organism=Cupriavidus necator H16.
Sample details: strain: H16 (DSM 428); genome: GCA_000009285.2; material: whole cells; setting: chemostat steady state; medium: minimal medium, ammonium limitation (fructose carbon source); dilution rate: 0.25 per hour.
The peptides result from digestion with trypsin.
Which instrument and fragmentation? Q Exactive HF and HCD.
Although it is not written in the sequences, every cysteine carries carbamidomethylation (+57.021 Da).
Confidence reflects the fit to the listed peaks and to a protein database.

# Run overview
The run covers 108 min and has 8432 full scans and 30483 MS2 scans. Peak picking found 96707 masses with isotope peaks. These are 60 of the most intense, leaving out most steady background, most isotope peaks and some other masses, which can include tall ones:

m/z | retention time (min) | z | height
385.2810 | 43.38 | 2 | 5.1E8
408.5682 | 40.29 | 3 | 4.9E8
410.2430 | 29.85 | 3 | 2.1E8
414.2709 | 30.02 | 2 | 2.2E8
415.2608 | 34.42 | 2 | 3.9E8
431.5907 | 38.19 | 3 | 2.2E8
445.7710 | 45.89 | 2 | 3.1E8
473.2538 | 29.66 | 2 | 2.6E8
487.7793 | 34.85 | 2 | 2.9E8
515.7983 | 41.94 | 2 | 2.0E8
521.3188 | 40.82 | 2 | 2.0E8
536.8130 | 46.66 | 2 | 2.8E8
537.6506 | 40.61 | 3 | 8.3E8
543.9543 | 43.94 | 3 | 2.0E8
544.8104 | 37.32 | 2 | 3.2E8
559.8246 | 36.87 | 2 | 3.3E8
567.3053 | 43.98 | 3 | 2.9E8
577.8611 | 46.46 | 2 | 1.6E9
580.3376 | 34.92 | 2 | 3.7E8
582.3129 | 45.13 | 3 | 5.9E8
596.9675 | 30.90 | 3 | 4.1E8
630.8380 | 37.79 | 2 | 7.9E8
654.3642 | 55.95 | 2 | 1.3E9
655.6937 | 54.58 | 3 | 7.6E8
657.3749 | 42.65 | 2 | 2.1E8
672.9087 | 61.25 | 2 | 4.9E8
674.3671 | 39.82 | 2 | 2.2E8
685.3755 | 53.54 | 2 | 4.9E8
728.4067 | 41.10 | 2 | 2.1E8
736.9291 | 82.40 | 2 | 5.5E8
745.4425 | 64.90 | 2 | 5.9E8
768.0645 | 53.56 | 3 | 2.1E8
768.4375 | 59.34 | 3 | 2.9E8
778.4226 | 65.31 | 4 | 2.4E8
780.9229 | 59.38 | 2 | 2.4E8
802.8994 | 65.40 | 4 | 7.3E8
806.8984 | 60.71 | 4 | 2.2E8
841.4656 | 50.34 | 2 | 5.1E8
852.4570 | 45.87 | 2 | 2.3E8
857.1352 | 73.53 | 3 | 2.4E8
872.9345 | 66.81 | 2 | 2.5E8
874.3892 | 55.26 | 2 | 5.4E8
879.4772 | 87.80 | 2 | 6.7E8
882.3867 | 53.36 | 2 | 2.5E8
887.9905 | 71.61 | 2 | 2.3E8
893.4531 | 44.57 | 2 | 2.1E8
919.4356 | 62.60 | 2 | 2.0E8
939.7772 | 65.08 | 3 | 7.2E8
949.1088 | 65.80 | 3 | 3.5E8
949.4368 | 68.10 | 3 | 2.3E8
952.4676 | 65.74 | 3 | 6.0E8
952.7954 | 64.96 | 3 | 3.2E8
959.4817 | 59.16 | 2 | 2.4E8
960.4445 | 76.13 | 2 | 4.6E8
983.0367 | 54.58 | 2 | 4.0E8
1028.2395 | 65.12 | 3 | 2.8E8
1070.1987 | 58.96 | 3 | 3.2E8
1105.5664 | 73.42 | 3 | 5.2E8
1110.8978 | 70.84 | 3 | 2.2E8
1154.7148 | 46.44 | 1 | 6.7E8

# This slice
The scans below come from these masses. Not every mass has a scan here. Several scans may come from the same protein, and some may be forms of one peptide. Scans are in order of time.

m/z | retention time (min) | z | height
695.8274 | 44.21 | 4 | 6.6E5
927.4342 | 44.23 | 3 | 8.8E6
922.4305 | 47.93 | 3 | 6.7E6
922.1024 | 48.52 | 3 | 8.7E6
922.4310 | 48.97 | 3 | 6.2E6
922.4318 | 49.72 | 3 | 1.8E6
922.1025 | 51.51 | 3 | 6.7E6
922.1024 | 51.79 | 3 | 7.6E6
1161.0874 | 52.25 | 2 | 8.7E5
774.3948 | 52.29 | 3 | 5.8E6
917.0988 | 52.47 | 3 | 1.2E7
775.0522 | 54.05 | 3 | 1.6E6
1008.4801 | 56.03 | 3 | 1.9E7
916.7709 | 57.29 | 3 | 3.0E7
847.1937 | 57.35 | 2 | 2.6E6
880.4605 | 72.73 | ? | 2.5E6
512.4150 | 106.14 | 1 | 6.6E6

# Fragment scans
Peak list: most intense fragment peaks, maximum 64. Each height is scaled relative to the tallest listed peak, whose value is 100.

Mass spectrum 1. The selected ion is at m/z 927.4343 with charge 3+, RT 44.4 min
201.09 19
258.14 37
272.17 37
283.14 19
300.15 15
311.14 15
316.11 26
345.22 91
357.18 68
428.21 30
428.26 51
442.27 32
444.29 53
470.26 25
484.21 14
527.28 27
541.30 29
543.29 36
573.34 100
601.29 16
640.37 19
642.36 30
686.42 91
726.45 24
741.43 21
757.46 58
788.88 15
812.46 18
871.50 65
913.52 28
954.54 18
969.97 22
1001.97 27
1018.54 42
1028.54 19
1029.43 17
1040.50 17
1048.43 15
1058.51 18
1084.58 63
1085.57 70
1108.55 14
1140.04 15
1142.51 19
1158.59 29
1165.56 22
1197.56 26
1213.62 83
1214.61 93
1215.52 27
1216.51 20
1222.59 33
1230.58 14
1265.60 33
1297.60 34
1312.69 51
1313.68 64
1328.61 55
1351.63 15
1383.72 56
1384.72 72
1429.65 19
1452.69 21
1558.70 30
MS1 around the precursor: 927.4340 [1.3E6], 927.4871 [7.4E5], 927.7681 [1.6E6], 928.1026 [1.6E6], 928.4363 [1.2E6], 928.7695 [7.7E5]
ID: SVAEDYLGGHGEITEGM(ox)M(ox)NAIEVGIR (confidence 0.99)
From: NAD-reducing hydrogenase HoxS subunit beta (hoxH, P22320)
Labelled peaks: 345.22 is y3 | 444.29 is y4 | 573.34 is y5 | 686.42 is y6 | 757.46 is y7 | 871.50 is y8 | 1018.54 is y9 | 1165.56 is y10 | 1222.59 is y11 | 1351.63 is y12 | 1452.69 is y13 | 1001.97 is y19^2+ | 1058.51 is y20^2+ | 1140.04 is y21^2+ | 1197.56 is y22^2+ | 1297.60 is y24^2+ | 258.14 is b3 | 1215.52 is b12 | 1328.61 is b13 | 1429.65 is b14 | 1558.70 is b15 | 954.54 is y9-CH4SO | 1158.59 is y11-CH4SO | 969.97 is y19-CH4SO^2+ | 1265.60 is y24-CH4SO^2+ | 484.21 is b5-H2O | 300.15 is int(VAE) | 316.11 is int(AED) | 428.21 is int(NAIE)

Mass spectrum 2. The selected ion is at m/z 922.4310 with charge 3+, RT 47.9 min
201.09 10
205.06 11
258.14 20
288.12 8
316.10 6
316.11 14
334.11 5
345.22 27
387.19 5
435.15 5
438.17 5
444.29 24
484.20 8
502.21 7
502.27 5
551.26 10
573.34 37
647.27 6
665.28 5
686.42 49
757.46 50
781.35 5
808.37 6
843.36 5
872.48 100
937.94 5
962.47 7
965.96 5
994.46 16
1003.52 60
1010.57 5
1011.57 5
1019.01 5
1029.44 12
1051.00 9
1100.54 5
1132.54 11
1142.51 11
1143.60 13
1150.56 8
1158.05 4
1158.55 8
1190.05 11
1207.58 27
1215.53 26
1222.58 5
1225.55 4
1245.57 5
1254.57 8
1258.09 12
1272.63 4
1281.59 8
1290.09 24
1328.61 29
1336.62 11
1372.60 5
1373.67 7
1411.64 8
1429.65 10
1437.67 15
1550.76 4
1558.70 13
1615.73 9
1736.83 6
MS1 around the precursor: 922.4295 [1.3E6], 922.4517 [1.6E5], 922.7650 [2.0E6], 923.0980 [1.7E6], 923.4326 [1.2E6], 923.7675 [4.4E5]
Relative to scan 1, this peptide measures about 15.01 Da lighter. Shared peaks include scan 1's b12, b13, b15, y3, y4, y5, y6 and y7. Moved by the same mass: scan 1's y9 to 1003.52, y10 to 1150.56, y11 to 1207.58, y12 to 1336.62, y13 to 1437.67.
ID: SVAEDYLGGHGEITEGM(ox)MN(deam)AIEVGIR (confidence 0.98)
From: NAD-reducing hydrogenase HoxS subunit beta (hoxH, P22320)
Labelled peaks: 345.22 is y3 | 444.29 is y4 | 573.34 is y5 | 686.42 is y6 | 757.46 is y7 | 872.48 is y8 | 1003.52 is y9 | 502.27 is y9^2+ | 1150.56 is y10 | 1207.58 is y11 | 1336.62 is y12 | 1437.67 is y13 | 1550.76 is y14 | 1736.83 is y16 | 965.96 is y18^2+ | 994.46 is y19^2+ | 1051.00 is y20^2+ | 1132.54 is y21^2+ | 1190.05 is y22^2+ | 1254.57 is y23^2+ | 1290.09 is y24^2+ | 258.14 is b3 | 387.19 is b4 | 502.21 is b5 | 665.28 is b6 | 1215.53 is b12 | 1328.61 is b13 | 1558.70 is b15 | 1615.73 is b16 | 808.37 is b16^2+ | 1272.63 is y12-CH4SO | 1373.67 is y13-CH4SO | 962.47 is y19-CH4SO^2+ | 1019.01 is y20-CH4SO^2+ | 1100.54 is y21-CH4SO^2+ | 1158.05 is y22-CH4SO^2+ | 1222.58 is y23-CH4SO^2+ | 1245.57 is y23-H2O^2+ | 1258.09 is y24-CH4SO^2+ | 1281.59 is y24-NH3^2+ | 484.20 is b5-H2O | 647.27 is b6-H2O | 1411.64 is b14-H2O | 201.09 is int(AE) | 205.06 is int(GM(ox)) | 288.12 is int(TEG) | 316.10 is int(EGM(ox)-H2O) | 316.11 is int(AED) | 334.11 is int(EGM(ox)) | 435.15 is int(TEGM(ox)) | 1158.55 is y22-CH4SO^2+ 13C

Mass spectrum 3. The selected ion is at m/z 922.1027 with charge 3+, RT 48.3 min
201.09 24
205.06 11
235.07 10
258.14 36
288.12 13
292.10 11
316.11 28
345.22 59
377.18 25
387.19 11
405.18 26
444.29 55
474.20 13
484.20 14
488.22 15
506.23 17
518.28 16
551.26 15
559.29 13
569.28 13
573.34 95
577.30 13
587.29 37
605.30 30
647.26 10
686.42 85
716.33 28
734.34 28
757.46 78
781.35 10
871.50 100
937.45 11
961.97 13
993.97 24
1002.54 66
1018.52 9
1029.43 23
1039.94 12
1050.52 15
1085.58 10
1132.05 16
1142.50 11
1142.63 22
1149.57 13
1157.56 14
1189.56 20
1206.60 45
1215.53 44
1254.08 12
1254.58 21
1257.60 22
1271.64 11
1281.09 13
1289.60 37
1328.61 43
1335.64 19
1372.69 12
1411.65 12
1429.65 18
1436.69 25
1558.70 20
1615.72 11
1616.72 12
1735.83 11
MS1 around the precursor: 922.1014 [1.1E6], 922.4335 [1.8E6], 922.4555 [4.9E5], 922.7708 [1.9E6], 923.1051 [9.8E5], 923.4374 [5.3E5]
Compared with scan 1, the neutral mass is about 15.99 Da lighter. The peaks in common include that scan's b14, b15, y3, y4, y5, y6, y7 and y8. Moved by the same mass: scan 1's y9 to 1002.54, y10 to 1149.57, y11 to 1206.60, y12 to 1335.64, y13 to 1436.69.
ID: SVAEDYLGGHGEITEGM(ox)MNAIEVGIR (confidence 0.95)
From: NAD-reducing hydrogenase HoxS subunit beta (hoxH, P22320)
Labelled peaks: 345.22 is y3 | 444.29 is y4 | 573.34 is y5 | 686.42 is y6 | 757.46 is y7 | 871.50 is y8 | 1002.54 is y9 | 1149.57 is y10 | 1206.60 is y11 | 1335.64 is y12 | 1436.69 is y13 | 1735.83 is y16 | 993.97 is y19^2+ | 1050.52 is y20^2+ | 1132.05 is y21^2+ | 1189.56 is y22^2+ | 1254.08 is y23^2+ | 1289.60 is y24^2+ | 258.14 is b3 | 387.19 is b4 | 1215.53 is b12 | 1328.61 is b13 | 1429.65 is b14 | 1558.70 is b15 | 1615.72 is b16 | 1039.94 is b20^2+ | 1085.58 is y10-CH4SO | 1271.64 is y12-CH4SO | 1372.69 is y13-CH4SO | 961.97 is y19-CH4SO^2+ | 1018.52 is y20-CH4SO^2+ | 1157.56 is y22-CH4SO^2+ | 1257.60 is y24-CH4SO^2+ | 1281.09 is y24-NH3^2+ | 484.20 is b5-H2O | 647.26 is b6-H2O | 506.23 is b10-H2O^2+ | 1411.65 is b14-H2O | 201.09 is int(AE) | 205.06 is int(GM(ox)) | 288.12 is int(TEG) | 316.11 is int(AED) | 1254.58 is y23^2+ 13C | 1616.72 is b16 13C

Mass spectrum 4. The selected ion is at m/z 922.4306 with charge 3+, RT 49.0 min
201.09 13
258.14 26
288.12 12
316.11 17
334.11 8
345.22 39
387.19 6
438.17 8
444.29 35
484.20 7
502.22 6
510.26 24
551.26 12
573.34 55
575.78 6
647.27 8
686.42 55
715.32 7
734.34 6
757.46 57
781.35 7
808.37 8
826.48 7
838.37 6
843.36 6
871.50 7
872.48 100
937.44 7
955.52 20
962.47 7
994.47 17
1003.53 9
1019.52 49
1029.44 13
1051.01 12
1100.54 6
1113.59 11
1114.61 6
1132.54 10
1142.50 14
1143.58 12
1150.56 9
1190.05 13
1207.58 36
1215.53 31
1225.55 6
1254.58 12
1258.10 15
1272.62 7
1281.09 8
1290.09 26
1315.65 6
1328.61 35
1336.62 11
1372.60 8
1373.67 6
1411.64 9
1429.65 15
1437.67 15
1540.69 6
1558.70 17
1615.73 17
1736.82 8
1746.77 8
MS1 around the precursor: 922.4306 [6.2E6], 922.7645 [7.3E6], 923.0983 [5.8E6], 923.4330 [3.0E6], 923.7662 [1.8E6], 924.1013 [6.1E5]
The same precursor as scan 2. A modification may sit on another residue here, which would move the fragments between the two sites. The peaks in common include that scan's y13, y16, y19^2+, y20^2+, y21^2+, y22^2+, y23^2+ and y24^2+.
ID: SVAEDYLGGHGEITEGMM(ox)N(deam)AIEVGIR (confidence 0.98)
From: NAD-reducing hydrogenase HoxS subunit beta (hoxH, P22320)
Labelled peaks: 345.22 is y3 | 444.29 is y4 | 573.34 is y5 | 686.42 is y6 | 757.46 is y7 | 872.48 is y8 | 1019.52 is y9 | 510.26 is y9^2+ | 1150.56 is y10 | 575.78 is y10^2+ | 1207.58 is y11 | 1336.62 is y12 | 1437.67 is y13 | 1736.82 is y16 | 937.44 is y17^2+ | 994.47 is y19^2+ | 1051.01 is y20^2+ | 1132.54 is y21^2+ | 1190.05 is y22^2+ | 1254.58 is y23^2+ | 1290.09 is y24^2+ | 258.14 is b3 | 387.19 is b4 | 502.22 is b5 | 1215.53 is b12 | 1328.61 is b13 | 1429.65 is b14 | 1558.70 is b15 | 1615.73 is b16 | 808.37 is b16^2+ | 1746.77 is b17 | 955.52 is y9-CH4SO | 1143.58 is y11-CH4SO | 1272.62 is y12-CH4SO | 1373.67 is y13-CH4SO | 962.47 is y19-CH4SO^2+ | 1100.54 is y21-CH4SO^2+ | 1258.10 is y24-CH4SO^2+ | 1281.09 is y24-H2O^2+ | 484.20 is b5-H2O | 647.27 is b6-H2O | 1411.64 is b14-H2O | 1540.69 is b15-H2O | 201.09 is int(AE) | 288.12 is int(TEG) | 316.11 is int(AED) | 334.11 is int(M(ox)N(deam)A)

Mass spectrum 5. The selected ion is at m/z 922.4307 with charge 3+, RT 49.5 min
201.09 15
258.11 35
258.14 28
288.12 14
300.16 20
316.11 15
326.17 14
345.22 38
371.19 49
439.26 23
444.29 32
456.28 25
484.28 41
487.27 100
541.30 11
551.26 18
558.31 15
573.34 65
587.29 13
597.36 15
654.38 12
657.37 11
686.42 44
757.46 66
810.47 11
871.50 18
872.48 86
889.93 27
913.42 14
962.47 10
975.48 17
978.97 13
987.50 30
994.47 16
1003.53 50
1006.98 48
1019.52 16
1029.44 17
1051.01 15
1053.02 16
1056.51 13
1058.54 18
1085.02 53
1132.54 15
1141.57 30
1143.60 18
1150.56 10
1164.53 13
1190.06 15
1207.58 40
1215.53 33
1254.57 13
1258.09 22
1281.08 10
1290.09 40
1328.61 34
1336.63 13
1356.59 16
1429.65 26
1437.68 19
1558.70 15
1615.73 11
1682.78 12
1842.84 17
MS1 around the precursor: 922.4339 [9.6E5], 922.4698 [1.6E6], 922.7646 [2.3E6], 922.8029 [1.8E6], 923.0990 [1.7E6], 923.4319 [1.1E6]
The same precursor as scan 4. A modification may sit on another residue here, which would move the fragments between the two sites. The peaks in common include scan 4's y12, y13, y19^2+, y20^2+, y21^2+, y22^2+, y23^2+ and y24^2+.
ID: SVAEDYLGGHGEITEGM(ox)MN(deam)AIEVGIR (confidence 0.60) or SVAEDYLGGHGEITEGMM(ox)N(deam)AIEVGIR (confidence 0.35)
The fragments leave the site open.
From: NAD-reducing hydrogenase HoxS subunit beta (hoxH, P22320)
Labelled peaks (top candidate): 345.22 is y3 | 444.29 is y4 | 573.34 is y5 | 686.42 is y6 | 757.46 is y7 | 872.48 is y8 | 1003.53 is y9 | 1150.56 is y10 | 1207.58 is y11 | 1336.63 is y12 | 1437.68 is y13 | 994.47 is y19^2+ | 1051.01 is y20^2+ | 1132.54 is y21^2+ | 1190.06 is y22^2+ | 1254.57 is y23^2+ | 1290.09 is y24^2+ | 258.14 is b3 | 1215.53 is b12 | 1328.61 is b13 | 1429.65 is b14 | 1558.70 is b15 | 1615.73 is b16 | 962.47 is y19-CH4SO^2+ | 1258.09 is y24-CH4SO^2+ | 1281.08 is y24-H2O^2+ | 201.09 is int(AE) | 288.12 is int(TEG) | 300.16 is int(VAE) | 316.11 is int(AED)

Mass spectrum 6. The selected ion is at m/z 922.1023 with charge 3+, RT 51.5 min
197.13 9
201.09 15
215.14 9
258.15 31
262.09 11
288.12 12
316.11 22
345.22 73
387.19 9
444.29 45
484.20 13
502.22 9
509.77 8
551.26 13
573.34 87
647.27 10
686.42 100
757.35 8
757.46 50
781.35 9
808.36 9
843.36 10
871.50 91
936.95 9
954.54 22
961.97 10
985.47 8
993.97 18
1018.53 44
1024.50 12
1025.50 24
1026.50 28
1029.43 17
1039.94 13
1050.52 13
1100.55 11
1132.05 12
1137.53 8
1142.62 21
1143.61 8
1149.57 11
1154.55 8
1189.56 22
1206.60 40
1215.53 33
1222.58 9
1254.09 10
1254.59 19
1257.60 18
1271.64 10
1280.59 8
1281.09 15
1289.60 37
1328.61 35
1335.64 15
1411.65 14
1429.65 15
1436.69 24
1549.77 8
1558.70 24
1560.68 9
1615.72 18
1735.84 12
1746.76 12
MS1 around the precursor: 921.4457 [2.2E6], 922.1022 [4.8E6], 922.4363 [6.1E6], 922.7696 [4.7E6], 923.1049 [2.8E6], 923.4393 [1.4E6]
The same precursor as scan 3, but 3 min later. A modification may sit on another residue here, which would move the fragments between the two sites. The peaks in common include scan 3's y13, y16, y19^2+, y20^2+, y21^2+, y22^2+, y23^2+ and y24^2+.
ID: SVAEDYLGGHGEITEGMM(ox)NAIEVGIR (confidence 0.99)
From: NAD-reducing hydrogenase HoxS subunit beta (hoxH, P22320)
Labelled peaks: 345.22 is y3 | 444.29 is y4 | 573.34 is y5 | 686.42 is y6 | 757.46 is y7 | 871.50 is y8 | 1018.53 is y9 | 509.77 is y9^2+ | 1149.57 is y10 | 1206.60 is y11 | 1335.64 is y12 | 1436.69 is y13 | 1549.77 is y14 | 1735.84 is y16 | 936.95 is y17^2+ | 993.97 is y19^2+ | 1050.52 is y20^2+ | 1132.05 is y21^2+ | 1189.56 is y22^2+ | 1254.09 is y23^2+ | 1289.60 is y24^2+ | 258.15 is b3 | 387.19 is b4 | 502.22 is b5 | 1215.53 is b12 | 1328.61 is b13 | 1429.65 is b14 | 1558.70 is b15 | 1615.72 is b16 | 808.36 is b16^2+ | 1746.76 is b17 | 1039.94 is b20^2+ | 954.54 is y9-CH4SO | 1271.64 is y12-CH4SO | 961.97 is y19-CH4SO^2+ | 985.47 is y19-NH3^2+ | 1257.60 is y24-CH4SO^2+ | 1280.59 is y24-H2O^2+ | 1281.09 is y24-NH3^2+ | 484.20 is b5-H2O | 647.27 is b6-H2O | 1411.65 is b14-H2O | 197.13 is int(IT-H2O) | 201.09 is int(AE) | 215.14 is int(IT) | 262.09 is int(M(ox)N) | 288.12 is int(TEG) | 316.11 is int(AED) | 1254.59 is y23^2+ 13C

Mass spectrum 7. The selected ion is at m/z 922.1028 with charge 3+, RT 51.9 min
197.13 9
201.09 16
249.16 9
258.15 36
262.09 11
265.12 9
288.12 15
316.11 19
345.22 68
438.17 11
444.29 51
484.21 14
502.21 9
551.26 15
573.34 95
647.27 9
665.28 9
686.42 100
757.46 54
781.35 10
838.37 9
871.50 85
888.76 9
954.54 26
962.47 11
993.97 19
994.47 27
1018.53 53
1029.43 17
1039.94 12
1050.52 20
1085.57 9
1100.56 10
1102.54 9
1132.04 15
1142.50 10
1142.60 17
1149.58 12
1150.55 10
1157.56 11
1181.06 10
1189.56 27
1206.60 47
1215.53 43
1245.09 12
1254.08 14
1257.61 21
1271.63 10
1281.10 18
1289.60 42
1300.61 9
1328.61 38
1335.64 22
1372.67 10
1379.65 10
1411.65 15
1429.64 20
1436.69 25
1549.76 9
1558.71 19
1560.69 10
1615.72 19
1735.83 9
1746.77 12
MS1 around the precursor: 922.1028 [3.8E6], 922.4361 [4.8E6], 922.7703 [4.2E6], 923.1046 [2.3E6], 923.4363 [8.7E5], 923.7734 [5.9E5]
Same precursor as scan 3, but 4 min later. A modification may sit on another residue here, which would move the fragments between the two sites. The peaks in common include that scan's y13, y16, y19^2+, y20^2+, y21^2+, y22^2+, y23^2+ and y24^2+.
ID: SVAEDYLGGHGEITEGMM(ox)NAIEVGIR (confidence 0.99)
From: NAD-reducing hydrogenase HoxS subunit beta (hoxH, P22320)
Labelled peaks: 345.22 is y3 | 444.29 is y4 | 573.34 is y5 | 686.42 is y6 | 757.46 is y7 | 871.50 is y8 | 1018.53 is y9 | 1149.58 is y10 | 1206.60 is y11 | 1335.64 is y12 | 1436.69 is y13 | 1549.76 is y14 | 1735.83 is y16 | 993.97 is y19^2+ | 1050.52 is y20^2+ | 1132.04 is y21^2+ | 1189.56 is y22^2+ | 1254.08 is y23^2+ | 1289.60 is y24^2+ | 258.15 is b3 | 502.21 is b5 | 665.28 is b6 | 1215.53 is b12 | 1328.61 is b13 | 1429.64 is b14 | 1558.71 is b15 | 1615.72 is b16 | 1746.77 is b17 | 1039.94 is b20^2+ | 954.54 is y9-CH4SO | 1085.57 is y10-CH4SO | 1142.60 is y11-CH4SO | 1271.63 is y12-CH4SO | 1157.56 is y22-CH4SO^2+ | 1181.06 is y22-NH3^2+ | 1257.61 is y24-CH4SO^2+ | 1281.10 is y24-NH3^2+ | 484.21 is b5-H2O | 647.27 is b6-H2O | 1411.65 is b14-H2O | 201.09 is int(AE) | 262.09 is int(M(ox)N) | 288.12 is int(TEG) | 316.11 is int(AED) | 994.47 is y19^2+ 13C

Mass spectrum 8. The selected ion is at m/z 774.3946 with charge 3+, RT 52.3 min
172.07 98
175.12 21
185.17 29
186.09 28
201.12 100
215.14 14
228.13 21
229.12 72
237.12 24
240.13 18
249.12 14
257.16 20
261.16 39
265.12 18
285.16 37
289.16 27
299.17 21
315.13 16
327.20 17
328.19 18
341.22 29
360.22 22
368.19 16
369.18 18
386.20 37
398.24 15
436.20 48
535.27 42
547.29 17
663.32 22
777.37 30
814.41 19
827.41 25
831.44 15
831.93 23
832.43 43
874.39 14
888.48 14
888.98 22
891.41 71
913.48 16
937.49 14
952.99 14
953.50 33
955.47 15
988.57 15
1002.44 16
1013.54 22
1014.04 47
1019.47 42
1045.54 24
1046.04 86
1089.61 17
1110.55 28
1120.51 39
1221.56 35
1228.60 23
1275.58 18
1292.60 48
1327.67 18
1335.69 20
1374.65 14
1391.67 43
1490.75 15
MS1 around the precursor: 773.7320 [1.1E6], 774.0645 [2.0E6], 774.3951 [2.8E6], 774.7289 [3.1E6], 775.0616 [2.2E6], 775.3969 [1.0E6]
ID: GNITFANLVVATTQNNQVM(ox)NR (confidence 0.99)
From: NAD-reducing hydrogenase HoxS subunit beta (hoxH, P22320)
Labelled peaks: 175.12 is y1 | 289.16 is y2 | 436.20 is y3 | 535.27 is y4 | 663.32 is y5 | 777.37 is y6 | 891.41 is y7 | 1019.47 is y8 | 1120.51 is y9 | 1221.56 is y10 | 1292.60 is y11 | 1391.67 is y12 | 1490.75 is y13 | 172.07 is b2 | 285.16 is b3 | 386.20 is b4 | 831.44 is b8 | 827.41 is y7-CH4SO | 874.39 is y7-NH3 | 955.47 is y8-CH4SO | 1002.44 is y8-NH3 | 1228.60 is y11-CH4SO | 1275.58 is y11-NH3 | 1327.67 is y12-CH4SO | 1374.65 is y12-NH3 | 368.19 is b4-H2O | 369.18 is b4-NH3 | 814.41 is b8-NH3 | 913.48 is b9-NH3 | 257.16 is a3 | 186.09 is int(AN) | 215.14 is int(IT) | 228.13 is int(NI) | 249.12 is int(TF) | 299.17 is int(ANL) | 327.20 is int(NLV) | 398.24 is int(ANLV)

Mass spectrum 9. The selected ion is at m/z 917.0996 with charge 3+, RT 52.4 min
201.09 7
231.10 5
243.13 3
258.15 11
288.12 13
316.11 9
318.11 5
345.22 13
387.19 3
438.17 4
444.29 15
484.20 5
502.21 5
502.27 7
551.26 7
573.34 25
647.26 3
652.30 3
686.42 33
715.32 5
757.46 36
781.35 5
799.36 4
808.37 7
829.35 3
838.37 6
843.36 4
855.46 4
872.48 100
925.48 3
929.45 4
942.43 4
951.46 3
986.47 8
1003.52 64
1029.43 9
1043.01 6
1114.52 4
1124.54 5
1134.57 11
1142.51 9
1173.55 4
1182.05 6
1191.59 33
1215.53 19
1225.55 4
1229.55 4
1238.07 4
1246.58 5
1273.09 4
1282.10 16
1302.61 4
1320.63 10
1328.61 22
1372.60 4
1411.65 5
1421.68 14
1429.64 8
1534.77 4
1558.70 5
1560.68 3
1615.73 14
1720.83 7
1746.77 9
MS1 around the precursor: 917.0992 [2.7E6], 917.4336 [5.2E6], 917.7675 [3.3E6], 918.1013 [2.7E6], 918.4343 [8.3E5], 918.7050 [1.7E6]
Compared with scan 4, the neutral mass is about 15.99 Da lighter. The peaks in common include scan 4's b16^2+, b17, y3, y4, y5, y6, y7 and y8. Shifted by that mass, divided by the ion's charge: that scan's y9 to 1003.52, y9^2+ to 502.27, y10 to 1134.57, y11 to 1191.59, y12 to 1320.63.
ID: SVAEDYLGGHGEITEGMMN(deam)AIEVGIR (confidence 0.99)
From: NAD-reducing hydrogenase HoxS subunit beta (hoxH, P22320)
Labelled peaks: 345.22 is y3 | 444.29 is y4 | 573.34 is y5 | 686.42 is y6 | 757.46 is y7 | 872.48 is y8 | 1003.52 is y9 | 502.27 is y9^2+ | 1134.57 is y10 | 1191.59 is y11 | 1320.63 is y12 | 1421.68 is y13 | 1534.77 is y14 | 1720.83 is y16 | 929.45 is y17^2+ | 986.47 is y19^2+ | 1043.01 is y20^2+ | 1124.54 is y21^2+ | 1182.05 is y22^2+ | 1246.58 is y23^2+ | 1282.10 is y24^2+ | 258.15 is b3 | 387.19 is b4 | 502.21 is b5 | 1215.53 is b12 | 1328.61 is b13 | 1558.70 is b15 | 1615.73 is b16 | 808.37 is b16^2+ | 1746.77 is b17 | 855.46 is y8-NH3 | 1302.61 is y12-H2O | 652.30 is y12-NH3^2+ | 1173.55 is y22-NH3^2+ | 1273.09 is y24-H2O^2+ | 484.20 is b5-H2O | 647.26 is b6-H2O | 1411.65 is b14-H2O | 799.36 is b16-H2O^2+ | 201.09 is int(AE) | 231.10 is int(TE) | 243.13 is int(EI) | 288.12 is int(TEG) | 316.11 is int(AED) | 318.11 is int(EGM)

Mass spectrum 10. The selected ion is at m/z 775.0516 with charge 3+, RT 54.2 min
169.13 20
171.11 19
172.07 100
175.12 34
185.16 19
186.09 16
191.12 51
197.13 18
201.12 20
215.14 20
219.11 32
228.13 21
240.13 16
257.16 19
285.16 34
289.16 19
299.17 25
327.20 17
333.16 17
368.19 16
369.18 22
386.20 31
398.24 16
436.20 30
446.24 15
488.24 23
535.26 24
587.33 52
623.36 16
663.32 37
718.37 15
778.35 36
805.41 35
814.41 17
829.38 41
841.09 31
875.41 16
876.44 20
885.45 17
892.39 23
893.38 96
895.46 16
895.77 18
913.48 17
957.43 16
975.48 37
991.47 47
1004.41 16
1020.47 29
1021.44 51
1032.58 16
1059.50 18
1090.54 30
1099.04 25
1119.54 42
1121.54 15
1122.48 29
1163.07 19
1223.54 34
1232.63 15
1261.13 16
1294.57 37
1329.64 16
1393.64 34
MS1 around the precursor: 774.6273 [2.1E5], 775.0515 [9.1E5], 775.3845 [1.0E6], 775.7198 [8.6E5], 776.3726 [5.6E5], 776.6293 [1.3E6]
Compared with scan 8, the neutral mass is about 1.97 Da heavier. Recurring here: that scan's b2, b3, b4, y1, y2, y3, y4 and y5. Moved by the same mass: that scan's y7 to 893.38, y8 to 1021.44, y9 to 1122.48, y10 to 1223.54, y11 to 1294.57.
ID: GNITFANLVVATTQN(deam)N(deam)QVM(ox)NR (confidence 0.98)
From: NAD-reducing hydrogenase HoxS subunit beta (hoxH, P22320)
Labelled peaks: 175.12 is y1 | 289.16 is y2 | 436.20 is y3 | 535.26 is y4 | 663.32 is y5 | 778.35 is y6 | 893.38 is y7 | 1021.44 is y8 | 1122.48 is y9 | 1223.54 is y10 | 1294.57 is y11 | 1393.64 is y12 | 172.07 is b2 | 285.16 is b3 | 386.20 is b4 | 829.38 is y7-CH4SO | 957.43 is y8-CH4SO | 1004.41 is y8-NH3 | 1329.64 is y12-CH4SO | 368.19 is b4-H2O | 369.18 is b4-NH3 | 814.41 is b8-NH3 | 913.48 is b9-NH3 | 257.16 is a3 | 171.11 is int(VA) | 186.09 is int(AN) | 191.12 is int(FA-CO) | 197.13 is int(IT-H2O) | 215.14 is int(IT) | 219.11 is int(FA) | 228.13 is int(NI) | 299.17 is int(ANL) | 327.20 is int(NLV) | 333.16 is int(FAN) | 398.24 is int(ANLV) | 446.24 is int(FANL)

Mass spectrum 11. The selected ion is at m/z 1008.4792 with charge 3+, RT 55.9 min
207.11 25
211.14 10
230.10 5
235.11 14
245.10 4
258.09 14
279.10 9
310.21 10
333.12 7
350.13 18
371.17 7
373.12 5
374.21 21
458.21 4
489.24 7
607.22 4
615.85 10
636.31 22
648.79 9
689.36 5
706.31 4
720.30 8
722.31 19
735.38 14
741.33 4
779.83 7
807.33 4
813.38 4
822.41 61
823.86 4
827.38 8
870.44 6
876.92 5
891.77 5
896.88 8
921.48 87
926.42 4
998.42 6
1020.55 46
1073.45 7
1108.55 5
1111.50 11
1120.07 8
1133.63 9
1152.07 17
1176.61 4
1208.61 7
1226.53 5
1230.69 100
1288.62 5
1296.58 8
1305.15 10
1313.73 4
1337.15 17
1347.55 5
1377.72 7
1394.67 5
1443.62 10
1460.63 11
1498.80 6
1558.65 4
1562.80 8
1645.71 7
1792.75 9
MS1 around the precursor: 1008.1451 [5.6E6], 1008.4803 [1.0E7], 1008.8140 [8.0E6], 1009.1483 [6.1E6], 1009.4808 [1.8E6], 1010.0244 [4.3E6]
ID: AYDPCLSCATHALGQM(ox)PLVVSVFDAAGR picked at isotope +1 (confidence 0.99)
From: NAD-reducing hydrogenase HoxS subunit beta (hoxH, P22320)
Labelled peaks: 374.21 is y4 | 489.24 is y5 | 636.31 is y6 | 735.38 is y7 | 822.41 is y8 | 921.48 is y9 | 1020.55 is y10 | 1133.63 is y11 | 1230.69 is y12 | 615.85 is y12^2+ | 1377.72 is y13 | 689.36 is y13^2+ | 1562.80 is y15 | 1108.55 is y21^2+ | 1152.07 is y22^2+ | 1208.61 is y23^2+ | 1288.62 is y24^2+ | 1337.15 is y25^2+ | 891.77 is y25^3+ | 1394.67 is y26^2+ | 235.11 is b2 | 350.13 is b3 | 607.22 is b5 | 720.30 is b6 | 807.33 is b7 | 1347.55 is b12 | 1460.63 is b13 | 1645.71 is b15 | 1792.75 is b16 | 896.88 is b16^2+ | 1313.73 is y13-CH4SO | 1498.80 is y15-CH4SO | 1120.07 is y22-CH4SO^2+ | 1176.61 is y23-CH4SO^2+ | 1305.15 is y25-CH4SO^2+ | 207.11 is a2 | 211.14 is int(PL) | 230.10 is int(PC-CO) | 245.10 is int(M(ox)P) | 258.09 is int(PC) | 279.10 is int(YD) | 310.21 is int(PLV) | 333.12 is int(CAT) | 371.17 is int(PCL) | 373.12 is int(DPC) | 458.21 is int(PCLS)

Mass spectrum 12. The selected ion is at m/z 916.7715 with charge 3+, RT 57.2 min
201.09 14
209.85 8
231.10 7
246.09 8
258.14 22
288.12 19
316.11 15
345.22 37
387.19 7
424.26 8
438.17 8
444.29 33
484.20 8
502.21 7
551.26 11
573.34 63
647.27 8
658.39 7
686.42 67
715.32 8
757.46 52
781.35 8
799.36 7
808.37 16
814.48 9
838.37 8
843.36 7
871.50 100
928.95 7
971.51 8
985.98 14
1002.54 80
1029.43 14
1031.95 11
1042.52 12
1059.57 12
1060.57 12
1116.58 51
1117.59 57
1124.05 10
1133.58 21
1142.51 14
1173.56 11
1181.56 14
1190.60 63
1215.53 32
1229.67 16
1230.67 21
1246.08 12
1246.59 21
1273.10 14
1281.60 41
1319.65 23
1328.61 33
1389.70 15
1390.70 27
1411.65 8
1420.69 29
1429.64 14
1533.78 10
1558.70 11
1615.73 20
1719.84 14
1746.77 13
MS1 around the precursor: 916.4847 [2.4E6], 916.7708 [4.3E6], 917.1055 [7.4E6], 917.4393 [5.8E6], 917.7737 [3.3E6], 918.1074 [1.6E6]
Against scan 9, this peptide measures about 0.98 Da lighter. Shared peaks include that scan's b16, b16^2+, b17, y3, y4, y5, y6 and y7. Moved by the same mass: scan 9's y8 to 871.50, y9 to 1002.54, y10 to 1133.58, y11 to 1190.60, y12 to 1319.65.
ID: SVAEDYLGGHGEITEGMMNAIEVGIR (confidence 0.99)
From: NAD-reducing hydrogenase HoxS subunit beta (hoxH, P22320)
Labelled peaks: 345.22 is y3 | 444.29 is y4 | 573.34 is y5 | 686.42 is y6 | 757.46 is y7 | 871.50 is y8 | 1002.54 is y9 | 1133.58 is y10 | 1190.60 is y11 | 1319.65 is y12 | 1420.69 is y13 | 1533.78 is y14 | 1719.84 is y16 | 928.95 is y17^2+ | 985.98 is y19^2+ | 1042.52 is y20^2+ | 1124.05 is y21^2+ | 1181.56 is y22^2+ | 1246.08 is y23^2+ | 1281.60 is y24^2+ | 258.14 is b3 | 387.19 is b4 | 502.21 is b5 | 1215.53 is b12 | 1328.61 is b13 | 1558.70 is b15 | 1615.73 is b16 | 808.37 is b16^2+ | 1746.77 is b17 | 1031.95 is b20^2+ | 1273.10 is y24-NH3^2+ | 484.20 is b5-H2O | 647.27 is b6-H2O | 1411.65 is b14-H2O | 799.36 is b16-H2O^2+ | 201.09 is int(AE) | 231.10 is int(TE) | 246.09 is int(MN) | 288.12 is int(TEG) | 316.11 is int(AED) | 1246.59 is y23^2+ 13C
Likely interfering peptide: GLASLCIGGGMGVALAVER, charge 2, m/z 915.98; its peaks: 658.39 is y6 | 814.48 is y8 | 1059.57 is y11 | 1116.58 is y12 | 1229.67 is y13 | 1389.70 is y14

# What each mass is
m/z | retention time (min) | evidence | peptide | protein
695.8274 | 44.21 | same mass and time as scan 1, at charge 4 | SVAEDYLGGHGEITEGM(ox)M(ox)NAIEVGIR | hoxH
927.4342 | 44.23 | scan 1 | SVAEDYLGGHGEITEGM(ox)M(ox)NAIEVGIR | hoxH
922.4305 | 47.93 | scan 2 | SVAEDYLGGHGEITEGM(ox)MN(deam)AIEVGIR | hoxH
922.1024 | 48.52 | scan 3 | SVAEDYLGGHGEITEGM(ox)MNAIEVGIR | hoxH
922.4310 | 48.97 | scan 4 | SVAEDYLGGHGEITEGMM(ox)N(deam)AIEVGIR | hoxH
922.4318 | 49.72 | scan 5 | SVAEDYLGGHGEITEGM(ox)MN(deam)AIEVGIR (site uncertain) | hoxH
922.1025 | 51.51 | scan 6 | SVAEDYLGGHGEITEGMM(ox)NAIEVGIR | hoxH
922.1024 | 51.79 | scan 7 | SVAEDYLGGHGEITEGMM(ox)NAIEVGIR | hoxH
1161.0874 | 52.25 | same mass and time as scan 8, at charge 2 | GNITFANLVVATTQNNQVM(ox)NR | hoxH
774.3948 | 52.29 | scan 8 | GNITFANLVVATTQNNQVM(ox)NR | hoxH
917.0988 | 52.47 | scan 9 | SVAEDYLGGHGEITEGMMN(deam)AIEVGIR | hoxH
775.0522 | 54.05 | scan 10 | GNITFANLVVATTQN(deam)N(deam)QVM(ox)NR | hoxH
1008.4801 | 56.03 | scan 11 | AYDPCLSCATHALGQM(ox)PLVVSVFDAAGR picked at isotope +1 | hoxH
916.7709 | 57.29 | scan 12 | SVAEDYLGGHGEITEGMMNAIEVGIR | hoxH
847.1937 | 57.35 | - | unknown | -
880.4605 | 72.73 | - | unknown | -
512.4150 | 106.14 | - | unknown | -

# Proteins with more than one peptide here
- Scans 1, 2, 3, 4, 5, 6, 7, 8, 9, 10, 11 and 12: 3 peptides of NAD-reducing hydrogenase HoxS subunit beta (hoxH, P22320). These scans cover residues 404-424 and 428-481 of its 488 residues.